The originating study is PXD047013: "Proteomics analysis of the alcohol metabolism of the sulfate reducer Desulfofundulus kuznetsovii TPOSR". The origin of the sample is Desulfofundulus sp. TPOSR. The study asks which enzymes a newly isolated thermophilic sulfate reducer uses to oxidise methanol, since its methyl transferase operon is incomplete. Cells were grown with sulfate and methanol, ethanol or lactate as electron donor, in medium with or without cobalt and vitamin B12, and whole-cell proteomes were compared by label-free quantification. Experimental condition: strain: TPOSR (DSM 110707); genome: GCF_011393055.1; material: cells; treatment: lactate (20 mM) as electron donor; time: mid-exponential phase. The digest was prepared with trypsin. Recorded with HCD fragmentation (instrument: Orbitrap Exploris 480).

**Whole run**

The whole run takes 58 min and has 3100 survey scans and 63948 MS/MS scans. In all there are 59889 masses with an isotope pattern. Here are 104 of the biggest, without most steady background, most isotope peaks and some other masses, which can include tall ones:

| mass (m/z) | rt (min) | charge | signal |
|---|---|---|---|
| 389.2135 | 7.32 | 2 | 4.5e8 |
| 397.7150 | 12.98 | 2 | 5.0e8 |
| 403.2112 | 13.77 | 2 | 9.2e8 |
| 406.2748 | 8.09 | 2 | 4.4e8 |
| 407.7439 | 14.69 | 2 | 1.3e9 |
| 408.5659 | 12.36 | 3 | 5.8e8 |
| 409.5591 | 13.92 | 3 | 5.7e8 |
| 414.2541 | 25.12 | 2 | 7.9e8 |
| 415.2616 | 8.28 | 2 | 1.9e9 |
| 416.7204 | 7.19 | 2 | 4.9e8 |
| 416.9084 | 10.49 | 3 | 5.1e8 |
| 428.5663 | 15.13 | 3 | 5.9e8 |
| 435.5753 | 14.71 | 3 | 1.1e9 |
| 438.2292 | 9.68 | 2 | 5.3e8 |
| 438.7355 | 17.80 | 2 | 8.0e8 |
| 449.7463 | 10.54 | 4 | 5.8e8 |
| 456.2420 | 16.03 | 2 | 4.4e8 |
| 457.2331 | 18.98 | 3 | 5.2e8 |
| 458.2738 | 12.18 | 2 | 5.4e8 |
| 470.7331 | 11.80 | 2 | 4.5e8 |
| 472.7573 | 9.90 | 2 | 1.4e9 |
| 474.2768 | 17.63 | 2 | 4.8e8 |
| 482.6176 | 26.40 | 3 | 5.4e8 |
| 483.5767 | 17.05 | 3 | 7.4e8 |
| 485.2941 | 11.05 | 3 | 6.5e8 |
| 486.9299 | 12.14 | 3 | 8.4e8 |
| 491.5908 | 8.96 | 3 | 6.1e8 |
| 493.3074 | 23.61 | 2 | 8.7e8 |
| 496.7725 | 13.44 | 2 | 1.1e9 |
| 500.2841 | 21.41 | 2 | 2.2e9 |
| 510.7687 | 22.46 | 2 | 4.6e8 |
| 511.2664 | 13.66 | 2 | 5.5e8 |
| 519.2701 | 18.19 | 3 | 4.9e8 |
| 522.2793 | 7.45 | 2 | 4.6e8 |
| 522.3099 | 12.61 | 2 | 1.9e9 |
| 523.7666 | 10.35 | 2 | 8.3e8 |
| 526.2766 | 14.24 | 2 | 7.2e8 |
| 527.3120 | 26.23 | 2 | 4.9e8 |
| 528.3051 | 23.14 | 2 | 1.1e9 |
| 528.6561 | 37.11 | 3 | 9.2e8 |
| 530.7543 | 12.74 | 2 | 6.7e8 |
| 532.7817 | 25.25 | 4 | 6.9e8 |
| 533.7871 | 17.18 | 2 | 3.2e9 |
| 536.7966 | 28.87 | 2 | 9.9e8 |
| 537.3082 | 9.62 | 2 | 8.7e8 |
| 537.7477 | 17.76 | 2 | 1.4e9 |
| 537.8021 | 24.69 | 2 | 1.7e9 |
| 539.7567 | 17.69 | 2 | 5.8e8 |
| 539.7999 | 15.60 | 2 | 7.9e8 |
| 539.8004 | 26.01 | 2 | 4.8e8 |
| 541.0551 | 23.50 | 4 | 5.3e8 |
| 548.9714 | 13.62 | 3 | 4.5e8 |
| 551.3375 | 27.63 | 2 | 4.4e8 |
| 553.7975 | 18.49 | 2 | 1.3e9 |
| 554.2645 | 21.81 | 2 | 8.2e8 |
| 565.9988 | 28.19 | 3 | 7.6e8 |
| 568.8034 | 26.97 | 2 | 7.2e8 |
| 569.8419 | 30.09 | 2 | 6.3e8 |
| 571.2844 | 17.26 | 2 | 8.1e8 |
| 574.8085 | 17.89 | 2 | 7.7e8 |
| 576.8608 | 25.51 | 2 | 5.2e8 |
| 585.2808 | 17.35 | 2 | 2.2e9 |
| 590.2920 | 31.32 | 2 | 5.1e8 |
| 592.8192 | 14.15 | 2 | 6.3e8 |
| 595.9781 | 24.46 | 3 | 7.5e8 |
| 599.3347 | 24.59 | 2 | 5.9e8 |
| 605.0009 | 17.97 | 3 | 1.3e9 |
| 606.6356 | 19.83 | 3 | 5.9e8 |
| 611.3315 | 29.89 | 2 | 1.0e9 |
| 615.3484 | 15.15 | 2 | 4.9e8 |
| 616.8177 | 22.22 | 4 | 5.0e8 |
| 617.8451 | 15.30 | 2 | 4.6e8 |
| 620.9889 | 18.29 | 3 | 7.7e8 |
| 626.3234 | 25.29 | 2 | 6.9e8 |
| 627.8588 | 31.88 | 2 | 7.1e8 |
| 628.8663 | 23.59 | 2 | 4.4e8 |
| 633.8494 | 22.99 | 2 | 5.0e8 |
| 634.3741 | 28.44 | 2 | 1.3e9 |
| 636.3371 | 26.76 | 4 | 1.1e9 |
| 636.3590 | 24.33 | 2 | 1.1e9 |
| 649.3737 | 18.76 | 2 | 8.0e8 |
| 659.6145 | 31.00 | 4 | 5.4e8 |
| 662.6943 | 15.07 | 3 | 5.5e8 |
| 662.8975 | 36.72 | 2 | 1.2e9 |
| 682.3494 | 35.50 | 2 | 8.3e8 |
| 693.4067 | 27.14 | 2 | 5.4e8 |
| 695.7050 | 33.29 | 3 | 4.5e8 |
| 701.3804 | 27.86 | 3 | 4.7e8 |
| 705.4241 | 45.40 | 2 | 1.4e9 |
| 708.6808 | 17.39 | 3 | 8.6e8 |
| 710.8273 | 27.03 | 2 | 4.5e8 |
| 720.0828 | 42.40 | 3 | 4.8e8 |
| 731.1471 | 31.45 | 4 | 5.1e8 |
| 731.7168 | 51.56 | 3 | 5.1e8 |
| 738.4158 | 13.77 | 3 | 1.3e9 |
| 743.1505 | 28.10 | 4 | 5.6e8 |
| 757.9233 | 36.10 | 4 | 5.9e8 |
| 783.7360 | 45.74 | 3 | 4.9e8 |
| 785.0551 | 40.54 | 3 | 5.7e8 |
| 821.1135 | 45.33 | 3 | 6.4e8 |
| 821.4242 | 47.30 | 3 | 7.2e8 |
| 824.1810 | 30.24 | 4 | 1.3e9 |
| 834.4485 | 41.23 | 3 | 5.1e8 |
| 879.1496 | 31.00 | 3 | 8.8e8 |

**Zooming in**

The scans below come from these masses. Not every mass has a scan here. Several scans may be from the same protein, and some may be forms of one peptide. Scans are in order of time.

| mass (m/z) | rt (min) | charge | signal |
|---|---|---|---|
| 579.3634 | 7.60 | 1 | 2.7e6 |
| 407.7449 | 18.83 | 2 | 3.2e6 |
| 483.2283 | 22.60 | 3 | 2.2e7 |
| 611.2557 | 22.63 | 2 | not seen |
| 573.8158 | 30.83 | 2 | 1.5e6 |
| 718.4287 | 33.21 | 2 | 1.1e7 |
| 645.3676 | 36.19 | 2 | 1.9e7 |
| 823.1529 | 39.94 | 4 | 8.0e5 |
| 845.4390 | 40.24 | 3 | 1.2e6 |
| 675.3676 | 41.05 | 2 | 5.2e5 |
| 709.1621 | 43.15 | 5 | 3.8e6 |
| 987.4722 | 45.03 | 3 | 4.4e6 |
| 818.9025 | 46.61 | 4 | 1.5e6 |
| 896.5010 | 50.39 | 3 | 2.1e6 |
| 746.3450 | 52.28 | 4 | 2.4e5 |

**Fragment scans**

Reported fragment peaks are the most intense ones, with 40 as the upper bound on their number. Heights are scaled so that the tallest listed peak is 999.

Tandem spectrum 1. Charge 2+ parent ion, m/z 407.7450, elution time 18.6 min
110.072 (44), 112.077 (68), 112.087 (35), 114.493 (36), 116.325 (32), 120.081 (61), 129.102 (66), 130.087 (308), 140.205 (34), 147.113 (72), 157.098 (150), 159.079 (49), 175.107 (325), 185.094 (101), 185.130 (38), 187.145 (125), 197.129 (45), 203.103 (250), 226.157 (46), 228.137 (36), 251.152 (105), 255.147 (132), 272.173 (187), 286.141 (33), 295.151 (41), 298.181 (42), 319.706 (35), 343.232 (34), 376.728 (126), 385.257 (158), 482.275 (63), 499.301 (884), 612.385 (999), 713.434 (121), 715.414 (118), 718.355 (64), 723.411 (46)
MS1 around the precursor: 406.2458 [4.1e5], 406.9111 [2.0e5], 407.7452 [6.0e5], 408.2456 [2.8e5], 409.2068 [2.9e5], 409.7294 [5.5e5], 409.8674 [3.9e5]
Top candidate: TTINLPR, 0.99
Peak identities: y2 at 272.173, y3 at 385.257, y4 at 499.301, y5 at 612.385, y6 at 713.434, b2 at 203.103, y2-NH3 at 255.147, y4-NH3 at 482.275, b2-H2O at 185.094, b3-H2O at 298.181, a2 at 175.107, imm R-NH3 at 112.087

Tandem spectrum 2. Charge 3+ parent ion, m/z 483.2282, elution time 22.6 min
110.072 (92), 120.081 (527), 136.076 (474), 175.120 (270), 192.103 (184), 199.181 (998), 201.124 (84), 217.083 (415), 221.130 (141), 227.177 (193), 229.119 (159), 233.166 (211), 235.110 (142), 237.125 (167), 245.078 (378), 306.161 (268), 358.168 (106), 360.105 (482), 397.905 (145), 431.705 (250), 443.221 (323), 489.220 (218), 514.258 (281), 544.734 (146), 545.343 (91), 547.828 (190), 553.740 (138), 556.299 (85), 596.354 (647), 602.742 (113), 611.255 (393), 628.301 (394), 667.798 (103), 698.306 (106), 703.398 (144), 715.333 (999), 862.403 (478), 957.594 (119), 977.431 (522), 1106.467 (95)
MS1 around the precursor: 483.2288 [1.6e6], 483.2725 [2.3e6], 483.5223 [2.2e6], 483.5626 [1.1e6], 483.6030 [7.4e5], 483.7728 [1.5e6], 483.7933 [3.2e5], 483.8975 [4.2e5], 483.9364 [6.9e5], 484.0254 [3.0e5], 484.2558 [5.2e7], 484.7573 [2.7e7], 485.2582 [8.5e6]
Top candidate: LLDEDFSNAHMR, 0.99
Peak identities: y1 at 175.120, y2 at 306.161, y3 at 443.221, y4 at 514.258, y5 at 628.301, y6 at 715.333, y6++ at 358.168, y7 at 862.403, y7++ at 431.705, y8 at 977.431, y8++ at 489.220, y9 at 1106.467, y9++ at 553.740, y10++ at 611.255, y11++ at 667.798, b2 at 227.177, y6-NH3 at 698.306, y9-H2O++ at 544.734, y10-NH3++ at 602.742, a2 at 199.181, LD-CO internal at 201.124, DE-CO internal at 217.083, LD internal at 229.119, FS internal at 235.110, DE internal at 245.078, DED internal at 360.105, imm H at 110.072, imm F at 120.081

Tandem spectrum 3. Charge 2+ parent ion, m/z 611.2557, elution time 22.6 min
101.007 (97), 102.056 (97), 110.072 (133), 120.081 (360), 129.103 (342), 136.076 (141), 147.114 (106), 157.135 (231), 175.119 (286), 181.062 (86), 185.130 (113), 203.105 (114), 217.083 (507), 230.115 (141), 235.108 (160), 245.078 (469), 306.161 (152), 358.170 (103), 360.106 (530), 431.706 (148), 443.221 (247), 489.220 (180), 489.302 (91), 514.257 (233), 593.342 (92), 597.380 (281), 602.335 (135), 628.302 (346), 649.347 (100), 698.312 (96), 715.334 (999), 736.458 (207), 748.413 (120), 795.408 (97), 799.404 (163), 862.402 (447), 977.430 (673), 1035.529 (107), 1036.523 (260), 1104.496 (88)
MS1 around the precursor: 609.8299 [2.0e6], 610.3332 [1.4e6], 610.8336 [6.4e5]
Against scan 2, the neutral mass is about 226.17 Da lighter. Recurring here: that scan's y4, y5, y6, y6++, y7, y7++, y8 and y8++.
Top candidate: DEDFSNAHMR, 0.99
Peak identities: y1 at 175.119, y2 at 306.161, y3 at 443.221, y4 at 514.257, y5 at 628.302, y6 at 715.334, y6++ at 358.170, y7 at 862.402, y7++ at 431.706, y8 at 977.430, y8++ at 489.220, b2 at 245.078, b3 at 360.106, y6-NH3 at 698.312, a2 at 217.083, FS internal at 235.108, imm E at 102.056, imm H at 110.072, imm F at 120.081

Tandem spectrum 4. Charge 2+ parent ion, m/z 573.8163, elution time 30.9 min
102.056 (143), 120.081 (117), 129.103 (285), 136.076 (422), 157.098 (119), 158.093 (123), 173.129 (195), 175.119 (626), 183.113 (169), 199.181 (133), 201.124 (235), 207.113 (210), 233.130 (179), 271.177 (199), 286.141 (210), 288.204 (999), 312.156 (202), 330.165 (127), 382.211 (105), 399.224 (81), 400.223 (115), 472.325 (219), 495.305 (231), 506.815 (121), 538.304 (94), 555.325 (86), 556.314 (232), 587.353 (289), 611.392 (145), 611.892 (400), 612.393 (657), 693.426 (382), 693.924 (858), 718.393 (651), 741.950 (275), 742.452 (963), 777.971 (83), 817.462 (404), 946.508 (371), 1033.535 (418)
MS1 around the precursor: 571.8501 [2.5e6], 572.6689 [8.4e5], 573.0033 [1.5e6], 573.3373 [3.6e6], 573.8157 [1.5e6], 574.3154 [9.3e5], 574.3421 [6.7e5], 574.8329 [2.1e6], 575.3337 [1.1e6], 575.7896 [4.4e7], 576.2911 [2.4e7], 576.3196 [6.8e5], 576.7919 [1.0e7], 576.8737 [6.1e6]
Top candidate: LSEVMDLAIR, 0.99
Peak identities: y1 at 175.119, y2 at 288.204, y4 at 472.325, y5 at 587.353, y6 at 718.393, y7 at 817.462, y8 at 946.508, y9 at 1033.535, b2 at 201.124, b3 at 330.165, y1-NH3 at 158.093, y2-NH3 at 271.177, b2-H2O at 183.113, b3-H2O at 312.156, a2 at 173.129, imm E at 102.056

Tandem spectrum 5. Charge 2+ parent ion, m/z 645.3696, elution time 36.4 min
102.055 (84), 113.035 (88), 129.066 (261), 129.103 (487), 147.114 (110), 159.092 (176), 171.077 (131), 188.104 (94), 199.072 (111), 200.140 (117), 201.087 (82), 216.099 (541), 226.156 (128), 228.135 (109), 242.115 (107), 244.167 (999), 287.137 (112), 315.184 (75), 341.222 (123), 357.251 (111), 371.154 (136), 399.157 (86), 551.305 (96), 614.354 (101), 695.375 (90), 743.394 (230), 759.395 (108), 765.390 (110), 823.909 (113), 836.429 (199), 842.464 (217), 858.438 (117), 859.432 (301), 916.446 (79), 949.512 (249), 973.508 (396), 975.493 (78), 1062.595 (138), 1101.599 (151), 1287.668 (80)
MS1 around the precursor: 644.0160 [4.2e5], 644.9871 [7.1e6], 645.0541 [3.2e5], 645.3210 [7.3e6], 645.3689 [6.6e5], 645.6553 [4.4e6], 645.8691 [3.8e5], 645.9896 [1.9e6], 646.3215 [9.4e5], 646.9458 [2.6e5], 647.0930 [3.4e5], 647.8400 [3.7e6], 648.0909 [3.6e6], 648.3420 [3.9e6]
Top candidate: NLLLAYEAGLGR, 0.90
Peak identities: y7 at 765.390, y8 at 836.429, y9 at 949.512, y10 at 1062.595, b2 at 228.135, b3 at 341.222, a2 at 200.140, imm E at 102.055
Looks chimeric with: TNAEETWKMVEQELPK/3 at m/z 644.99, with y1 at 147.114, b2 at 216.099, y2 at 244.167, b3 at 287.137, y3 at 357.251, y5 at 614.354, y6 at 743.394, y7 at 842.464, y8 at 973.508, y9 at 1101.599

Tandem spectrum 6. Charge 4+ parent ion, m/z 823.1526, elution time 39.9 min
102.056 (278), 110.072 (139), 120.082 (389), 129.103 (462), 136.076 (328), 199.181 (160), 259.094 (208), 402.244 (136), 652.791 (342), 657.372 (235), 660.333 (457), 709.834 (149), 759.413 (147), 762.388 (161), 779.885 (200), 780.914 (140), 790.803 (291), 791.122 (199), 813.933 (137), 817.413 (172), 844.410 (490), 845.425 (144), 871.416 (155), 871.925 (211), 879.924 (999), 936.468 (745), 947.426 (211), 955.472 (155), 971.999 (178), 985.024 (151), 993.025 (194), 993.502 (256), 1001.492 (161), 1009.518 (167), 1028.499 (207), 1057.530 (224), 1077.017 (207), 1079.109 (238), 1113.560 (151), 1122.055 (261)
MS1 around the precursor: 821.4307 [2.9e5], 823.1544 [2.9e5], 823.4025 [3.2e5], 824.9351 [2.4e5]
Top candidate: EAKGDLM[Oxidation]DAVEEILAETNRENANVGNSPSAK at M+1, 0.90
Peak identities: y4 at 402.244, y7 at 660.333, y8 at 759.413, y15++ at 779.885, y16++ at 844.410, y17++ at 879.924, y18++ at 936.468, y19++ at 993.025, y20++ at 1057.530, y21++ at 1122.055, b9 at 947.426, b12++ at 652.791, y1-H2O at 129.103, y17-NH3++ at 871.416, a1 at 102.056, EE internal at 259.094, y17-NH3++ 13C at 871.925

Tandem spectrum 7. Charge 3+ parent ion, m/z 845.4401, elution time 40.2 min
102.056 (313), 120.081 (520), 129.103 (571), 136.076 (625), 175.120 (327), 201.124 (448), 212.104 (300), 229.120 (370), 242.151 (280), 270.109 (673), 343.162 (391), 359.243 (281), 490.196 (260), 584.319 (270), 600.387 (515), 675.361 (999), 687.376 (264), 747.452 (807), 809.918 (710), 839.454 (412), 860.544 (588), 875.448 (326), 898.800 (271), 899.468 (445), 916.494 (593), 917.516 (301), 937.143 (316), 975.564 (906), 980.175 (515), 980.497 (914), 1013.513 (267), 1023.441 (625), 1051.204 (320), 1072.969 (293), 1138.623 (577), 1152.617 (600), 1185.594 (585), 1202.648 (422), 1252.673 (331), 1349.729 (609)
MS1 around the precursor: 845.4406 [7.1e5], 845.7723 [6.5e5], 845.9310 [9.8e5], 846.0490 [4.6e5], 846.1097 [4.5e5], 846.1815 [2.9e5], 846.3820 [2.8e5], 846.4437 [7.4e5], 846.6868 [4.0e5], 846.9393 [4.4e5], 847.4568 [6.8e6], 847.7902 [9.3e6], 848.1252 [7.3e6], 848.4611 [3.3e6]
Top candidate: VQKGVNFE[Methyl]PGDPNYDLFQLAIR, 0.15; else VQK[Methyl]GVNFEPGDPNYDLFQLAIR, 0.10
Peak identities for the first candidate: y1 at 175.120, y3 at 359.243, y5 at 600.387, y6 at 747.452, y7 at 860.544, y8 at 975.564, y9 at 1138.623, y10 at 1252.673, y11 at 1349.729, y11++ at 675.361, y14++ at 809.918, b8 at 916.494, b11 at 1185.594, b8-NH3 at 899.468, DL-CO internal at 201.124, PN internal at 212.104, DL internal at 229.120, QL internal at 242.151, PGD internal at 270.109, DPNY internal at 490.196, imm F at 120.081, imm Y at 136.076

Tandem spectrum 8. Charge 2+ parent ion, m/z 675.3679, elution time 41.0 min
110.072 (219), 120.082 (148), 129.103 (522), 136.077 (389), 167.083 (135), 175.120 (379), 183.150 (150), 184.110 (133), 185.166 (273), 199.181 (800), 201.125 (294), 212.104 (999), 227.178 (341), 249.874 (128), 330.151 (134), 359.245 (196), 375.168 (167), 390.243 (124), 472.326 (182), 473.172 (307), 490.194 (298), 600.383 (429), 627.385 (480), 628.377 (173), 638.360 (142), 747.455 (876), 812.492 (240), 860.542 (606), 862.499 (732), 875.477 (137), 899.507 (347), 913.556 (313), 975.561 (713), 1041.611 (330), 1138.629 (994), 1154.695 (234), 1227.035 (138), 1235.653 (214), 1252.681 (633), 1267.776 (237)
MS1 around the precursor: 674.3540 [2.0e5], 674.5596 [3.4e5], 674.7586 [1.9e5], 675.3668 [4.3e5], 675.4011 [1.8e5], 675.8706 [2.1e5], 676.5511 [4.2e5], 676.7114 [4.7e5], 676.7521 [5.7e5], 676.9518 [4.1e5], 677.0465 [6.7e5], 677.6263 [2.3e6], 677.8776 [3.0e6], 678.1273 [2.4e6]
Top candidate: PNYDLFQLAIR, 0.99
Peak identities: y1 at 175.120, y3 at 359.245, y4 at 472.326, y5 at 600.383, y6 at 747.455, y7 at 860.542, y8 at 975.561, y9 at 1138.629, y10 at 1252.681, b2 at 212.104, b3 at 375.168, b4 at 490.194, y10-NH3 at 1235.653, b4-NH3 at 473.172, a2 at 184.110, imm F at 120.082, imm Y at 136.077

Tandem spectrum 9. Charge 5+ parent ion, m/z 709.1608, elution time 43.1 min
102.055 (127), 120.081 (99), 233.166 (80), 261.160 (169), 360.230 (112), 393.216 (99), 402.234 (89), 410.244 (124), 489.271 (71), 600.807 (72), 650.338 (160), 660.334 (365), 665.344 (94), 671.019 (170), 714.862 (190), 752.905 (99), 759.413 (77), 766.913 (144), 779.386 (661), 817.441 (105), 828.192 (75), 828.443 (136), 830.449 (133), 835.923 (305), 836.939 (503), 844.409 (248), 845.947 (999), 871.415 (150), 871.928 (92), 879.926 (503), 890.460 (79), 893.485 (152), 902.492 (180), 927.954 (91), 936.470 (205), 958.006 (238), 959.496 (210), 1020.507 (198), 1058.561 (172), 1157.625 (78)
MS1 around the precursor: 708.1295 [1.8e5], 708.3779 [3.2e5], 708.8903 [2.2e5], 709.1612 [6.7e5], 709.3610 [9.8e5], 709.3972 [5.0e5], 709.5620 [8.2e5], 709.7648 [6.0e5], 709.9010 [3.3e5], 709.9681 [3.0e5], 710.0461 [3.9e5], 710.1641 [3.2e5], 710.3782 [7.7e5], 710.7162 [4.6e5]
Top candidate: IREAKGDLMDAVEEILAETNRENANVGNSPSAK, 0.90
Peak identities: y4 at 402.234, y5 at 489.271, y7 at 660.334, y8 at 759.413, y16++ at 844.409, y17++ at 879.926, y18++ at 936.470, b11++ at 600.807, b12++ at 650.338, b13++ at 714.862, b14++ at 779.386, b15++ at 835.923, b24+++ at 890.460, y17-NH3++ at 871.415, y18-NH3++ at 927.954, imm E at 102.055

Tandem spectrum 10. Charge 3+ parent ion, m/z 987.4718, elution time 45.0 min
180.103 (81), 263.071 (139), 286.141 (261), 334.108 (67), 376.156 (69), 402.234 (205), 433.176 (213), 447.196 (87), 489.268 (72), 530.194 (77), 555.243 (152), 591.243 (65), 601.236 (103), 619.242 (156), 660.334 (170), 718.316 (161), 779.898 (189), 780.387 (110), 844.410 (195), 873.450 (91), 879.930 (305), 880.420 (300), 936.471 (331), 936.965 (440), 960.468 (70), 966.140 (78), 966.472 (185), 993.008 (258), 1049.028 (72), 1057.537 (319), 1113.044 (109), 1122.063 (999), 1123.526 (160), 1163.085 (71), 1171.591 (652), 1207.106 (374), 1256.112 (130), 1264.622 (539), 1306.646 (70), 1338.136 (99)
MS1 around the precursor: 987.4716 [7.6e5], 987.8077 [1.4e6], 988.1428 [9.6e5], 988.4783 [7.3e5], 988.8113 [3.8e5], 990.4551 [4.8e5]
Relative to scan 9, this peptide measures about 581.37 Da lighter. Recurring here: that scan's y4, y5, y7, y16++, y17++ and y18++.
Top candidate: GDLM[Oxidation]DAVEEILAETNRENANVGNSPSAK, 0.99
Peak identities: y4 at 402.234, y5 at 489.268, y7 at 660.334, y9 at 873.450, y16++ at 844.410, y17++ at 879.930, y18++ at 936.471, y19++ at 993.008, y20++ at 1057.537, y21++ at 1122.063, y22++ at 1171.591, y23++ at 1207.106, y24++ at 1264.622, y25++ at 1338.136, b3 at 286.141, b4 at 433.176, b6 at 619.242, b7 at 718.316, y20-NH3++ at 1049.028, y21-H2O++ at 1113.044, y22-NH3++ at 1163.085, y24-NH3++ at 1256.112, b5-H2O at 530.194, b6-CH4SO at 555.243, b6-H2O at 601.236, a6 at 591.243, precursor-CH4SO+++ at 966.140, M[Oxidation]D internal at 263.071, M[Oxidation]DA internal at 334.108, DLM[Oxidation] internal at 376.156, LM[Oxidation]DA internal at 447.196, y18++ 13C at 936.965, precursor-CH4SO+++ 13C at 966.472

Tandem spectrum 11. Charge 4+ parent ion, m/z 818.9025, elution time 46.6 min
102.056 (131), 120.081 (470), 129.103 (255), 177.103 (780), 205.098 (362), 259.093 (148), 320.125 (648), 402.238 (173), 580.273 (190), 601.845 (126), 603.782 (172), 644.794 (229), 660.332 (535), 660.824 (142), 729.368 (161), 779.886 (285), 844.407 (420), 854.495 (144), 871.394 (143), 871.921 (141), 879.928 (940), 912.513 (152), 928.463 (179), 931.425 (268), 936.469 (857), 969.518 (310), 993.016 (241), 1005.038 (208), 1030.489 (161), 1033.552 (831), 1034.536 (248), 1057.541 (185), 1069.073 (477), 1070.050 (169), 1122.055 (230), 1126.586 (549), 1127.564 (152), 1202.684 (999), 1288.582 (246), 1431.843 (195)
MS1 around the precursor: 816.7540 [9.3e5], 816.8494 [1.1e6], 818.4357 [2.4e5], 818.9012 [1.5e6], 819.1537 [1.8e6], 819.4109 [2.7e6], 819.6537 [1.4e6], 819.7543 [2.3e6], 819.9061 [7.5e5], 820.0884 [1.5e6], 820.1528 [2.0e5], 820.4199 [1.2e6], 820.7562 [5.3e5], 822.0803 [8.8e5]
Against scan 9, the neutral mass is about 269.19 Da lighter. Recurring here: that scan's y4, y7, y16++, y17++ and y18++. Moved by the same mass, divided by the ion's charge: scan 9's b13++ to 580.273 (b11++ here), b14++ to 644.794 (b12++ here).
Top candidate: EAKGDLMDAVEEILAETNRENANVGNSPSAK, 0.90
Peak identities: y4 at 402.238, y7 at 660.332, y14++ at 729.368, y15++ at 779.886, y16++ at 844.407, y17++ at 879.928, y18++ at 936.469, y19++ at 993.016, y20++ at 1057.541, y21++ at 1122.055, b9 at 931.425, b10 at 1030.489, b11++ at 580.273, b12 at 1288.582, b12++ at 644.794, y1-H2O at 129.103, a1 at 102.056, EE internal at 259.093

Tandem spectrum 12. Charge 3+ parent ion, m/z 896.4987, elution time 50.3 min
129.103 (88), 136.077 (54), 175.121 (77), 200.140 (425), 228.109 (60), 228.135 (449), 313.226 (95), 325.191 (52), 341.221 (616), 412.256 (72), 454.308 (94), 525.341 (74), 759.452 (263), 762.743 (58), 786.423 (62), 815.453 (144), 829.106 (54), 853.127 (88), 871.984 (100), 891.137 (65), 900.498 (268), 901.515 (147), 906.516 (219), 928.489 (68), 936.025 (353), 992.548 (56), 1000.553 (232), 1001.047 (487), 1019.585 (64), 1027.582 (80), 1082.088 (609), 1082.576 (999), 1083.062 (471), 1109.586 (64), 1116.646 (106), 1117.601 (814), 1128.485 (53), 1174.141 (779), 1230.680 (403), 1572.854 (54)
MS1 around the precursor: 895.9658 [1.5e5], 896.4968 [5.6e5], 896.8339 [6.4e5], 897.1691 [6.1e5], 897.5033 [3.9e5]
Top candidate: NLLLAYEAGLGRGENPIFPNIIFR, 0.99
Peak identities: y1 at 175.121, y6 at 759.452, y7 at 906.516, y8 at 1019.585, y9 at 1116.646, y10 at 1230.680, y13 at 1572.854, y14++ at 815.453, y15++ at 871.984, y16++ at 900.498, y17++ at 936.025, y18++ at 1000.553, y19++ at 1082.088, y20++ at 1117.601, y21++ at 1174.141, b2 at 228.135, b3 at 341.221, b4 at 454.308, b5 at 525.341, b15++ at 786.423, b9-NH3 at 928.489, a2 at 200.140, a3 at 313.226, NPI internal at 325.191, imm Y at 136.077, y18++ 13C at 1001.047

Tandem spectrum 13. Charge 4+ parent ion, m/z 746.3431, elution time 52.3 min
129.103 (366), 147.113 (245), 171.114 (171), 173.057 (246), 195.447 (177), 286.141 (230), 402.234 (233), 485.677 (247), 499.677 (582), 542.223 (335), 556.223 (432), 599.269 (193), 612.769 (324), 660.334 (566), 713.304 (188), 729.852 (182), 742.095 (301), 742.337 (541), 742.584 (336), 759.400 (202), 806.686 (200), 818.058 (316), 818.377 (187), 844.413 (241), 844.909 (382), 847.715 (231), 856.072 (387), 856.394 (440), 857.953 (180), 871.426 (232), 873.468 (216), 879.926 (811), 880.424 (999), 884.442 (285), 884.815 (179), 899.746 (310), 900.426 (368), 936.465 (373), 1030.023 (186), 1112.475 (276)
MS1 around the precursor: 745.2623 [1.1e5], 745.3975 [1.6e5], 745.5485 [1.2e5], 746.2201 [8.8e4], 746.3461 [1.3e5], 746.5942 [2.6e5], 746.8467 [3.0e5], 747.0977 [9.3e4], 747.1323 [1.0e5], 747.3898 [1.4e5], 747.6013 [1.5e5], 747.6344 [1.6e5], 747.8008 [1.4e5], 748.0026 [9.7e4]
Top candidate: GDLMDAVEEILAETNRENANVGNSPSAK with a calcium ion in place of two protons (+37.947 Da) (unlocalised), 0.40
Peak identities: y1 at 147.113, y4 at 402.234, y7 at 660.334, y8 at 759.400, y16++ at 844.413, y17++ at 879.926, y18++ at 936.465, y24+++ at 856.072, y25+++ at 899.746, b2 at 173.057, b3 at 286.141, b20++ at 1112.475, y1-H2O at 129.103, y17-NH3++ at 871.426, precursor-NH3++++ at 742.095, y16++ 13C at 844.909, y17++ 13C at 880.424

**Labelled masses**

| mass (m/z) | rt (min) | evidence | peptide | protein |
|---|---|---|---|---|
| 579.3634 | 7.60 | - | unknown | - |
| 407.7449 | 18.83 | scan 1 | TTINLPR | Ribonucleoside-triphosphate reductase class III catalytic subunit (A0A1M6CET6) |
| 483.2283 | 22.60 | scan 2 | LLDEDFSNAHMR | Ribonucleoside-triphosphate reductase class III catalytic subunit (A0A1M6CET6) |
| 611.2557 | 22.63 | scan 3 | DEDFSNAHMR | Ribonucleoside-triphosphate reductase class III catalytic subunit (A0A1M6CET6) |
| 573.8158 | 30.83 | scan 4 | LSEVMDLAIR | Ribonucleoside-triphosphate reductase class III catalytic subunit (A0A1M6CET6) |
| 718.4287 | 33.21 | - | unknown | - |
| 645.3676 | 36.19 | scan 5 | NLLLAYEAGLGR | Ribonucleoside-triphosphate reductase class III catalytic subunit (A0A1M6CET6) |
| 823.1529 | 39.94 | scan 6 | EAKGDLM[Oxidation]DAVEEILAETNRENANVGNSPSAK at M+1 | Ribonucleoside-triphosphate reductase class III catalytic subunit (A0A1M6CET6) |
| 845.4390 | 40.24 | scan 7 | VQKGVNFE[Methyl]PGDPNYDLFQLAIR (only a guess) | Ribonucleoside-triphosphate reductase class III catalytic subunit (A0A1M6CET6), if the peptide is right |
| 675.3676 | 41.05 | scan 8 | PNYDLFQLAIR | Ribonucleoside-triphosphate reductase class III catalytic subunit (A0A1M6CET6) |
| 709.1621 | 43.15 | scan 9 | IREAKGDLMDAVEEILAETNRENANVGNSPSAK | Ribonucleoside-triphosphate reductase class III catalytic subunit (A0A1M6CET6) |
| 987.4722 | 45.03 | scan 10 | GDLM[Oxidation]DAVEEILAETNRENANVGNSPSAK | Ribonucleoside-triphosphate reductase class III catalytic subunit (A0A1M6CET6) |
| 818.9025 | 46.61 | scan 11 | EAKGDLMDAVEEILAETNRENANVGNSPSAK | Ribonucleoside-triphosphate reductase class III catalytic subunit (A0A1M6CET6) |
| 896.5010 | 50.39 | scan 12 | NLLLAYEAGLGRGENPIFPNIIFR | Ribonucleoside-triphosphate reductase class III catalytic subunit (A0A1M6CET6) |
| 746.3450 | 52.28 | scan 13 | GDLMDAVEEILAETNRENANVGNSPSAK plus a calcium ion in place of two protons (+37.947 Da), site not determined (only a guess) | Ribonucleoside-triphosphate reductase class III catalytic subunit (A0A1M6CET6), if the peptide is right |

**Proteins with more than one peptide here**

- Scans 1, 2, 3, 4, 5, 6, 8, 9, 10, 11 and 12: 10 peptides of Ribonucleoside-triphosphate reductase class III catalytic subunit (SAMN02745219_00654, A0A1M6CET6, Desulfofundulus thermosubterraneus). These scans cover residues 94-126, 143-154, 283-306, 318-328, 381-387 and 403-412 of its 672 residues. Scans 7 and 13 may belong here too.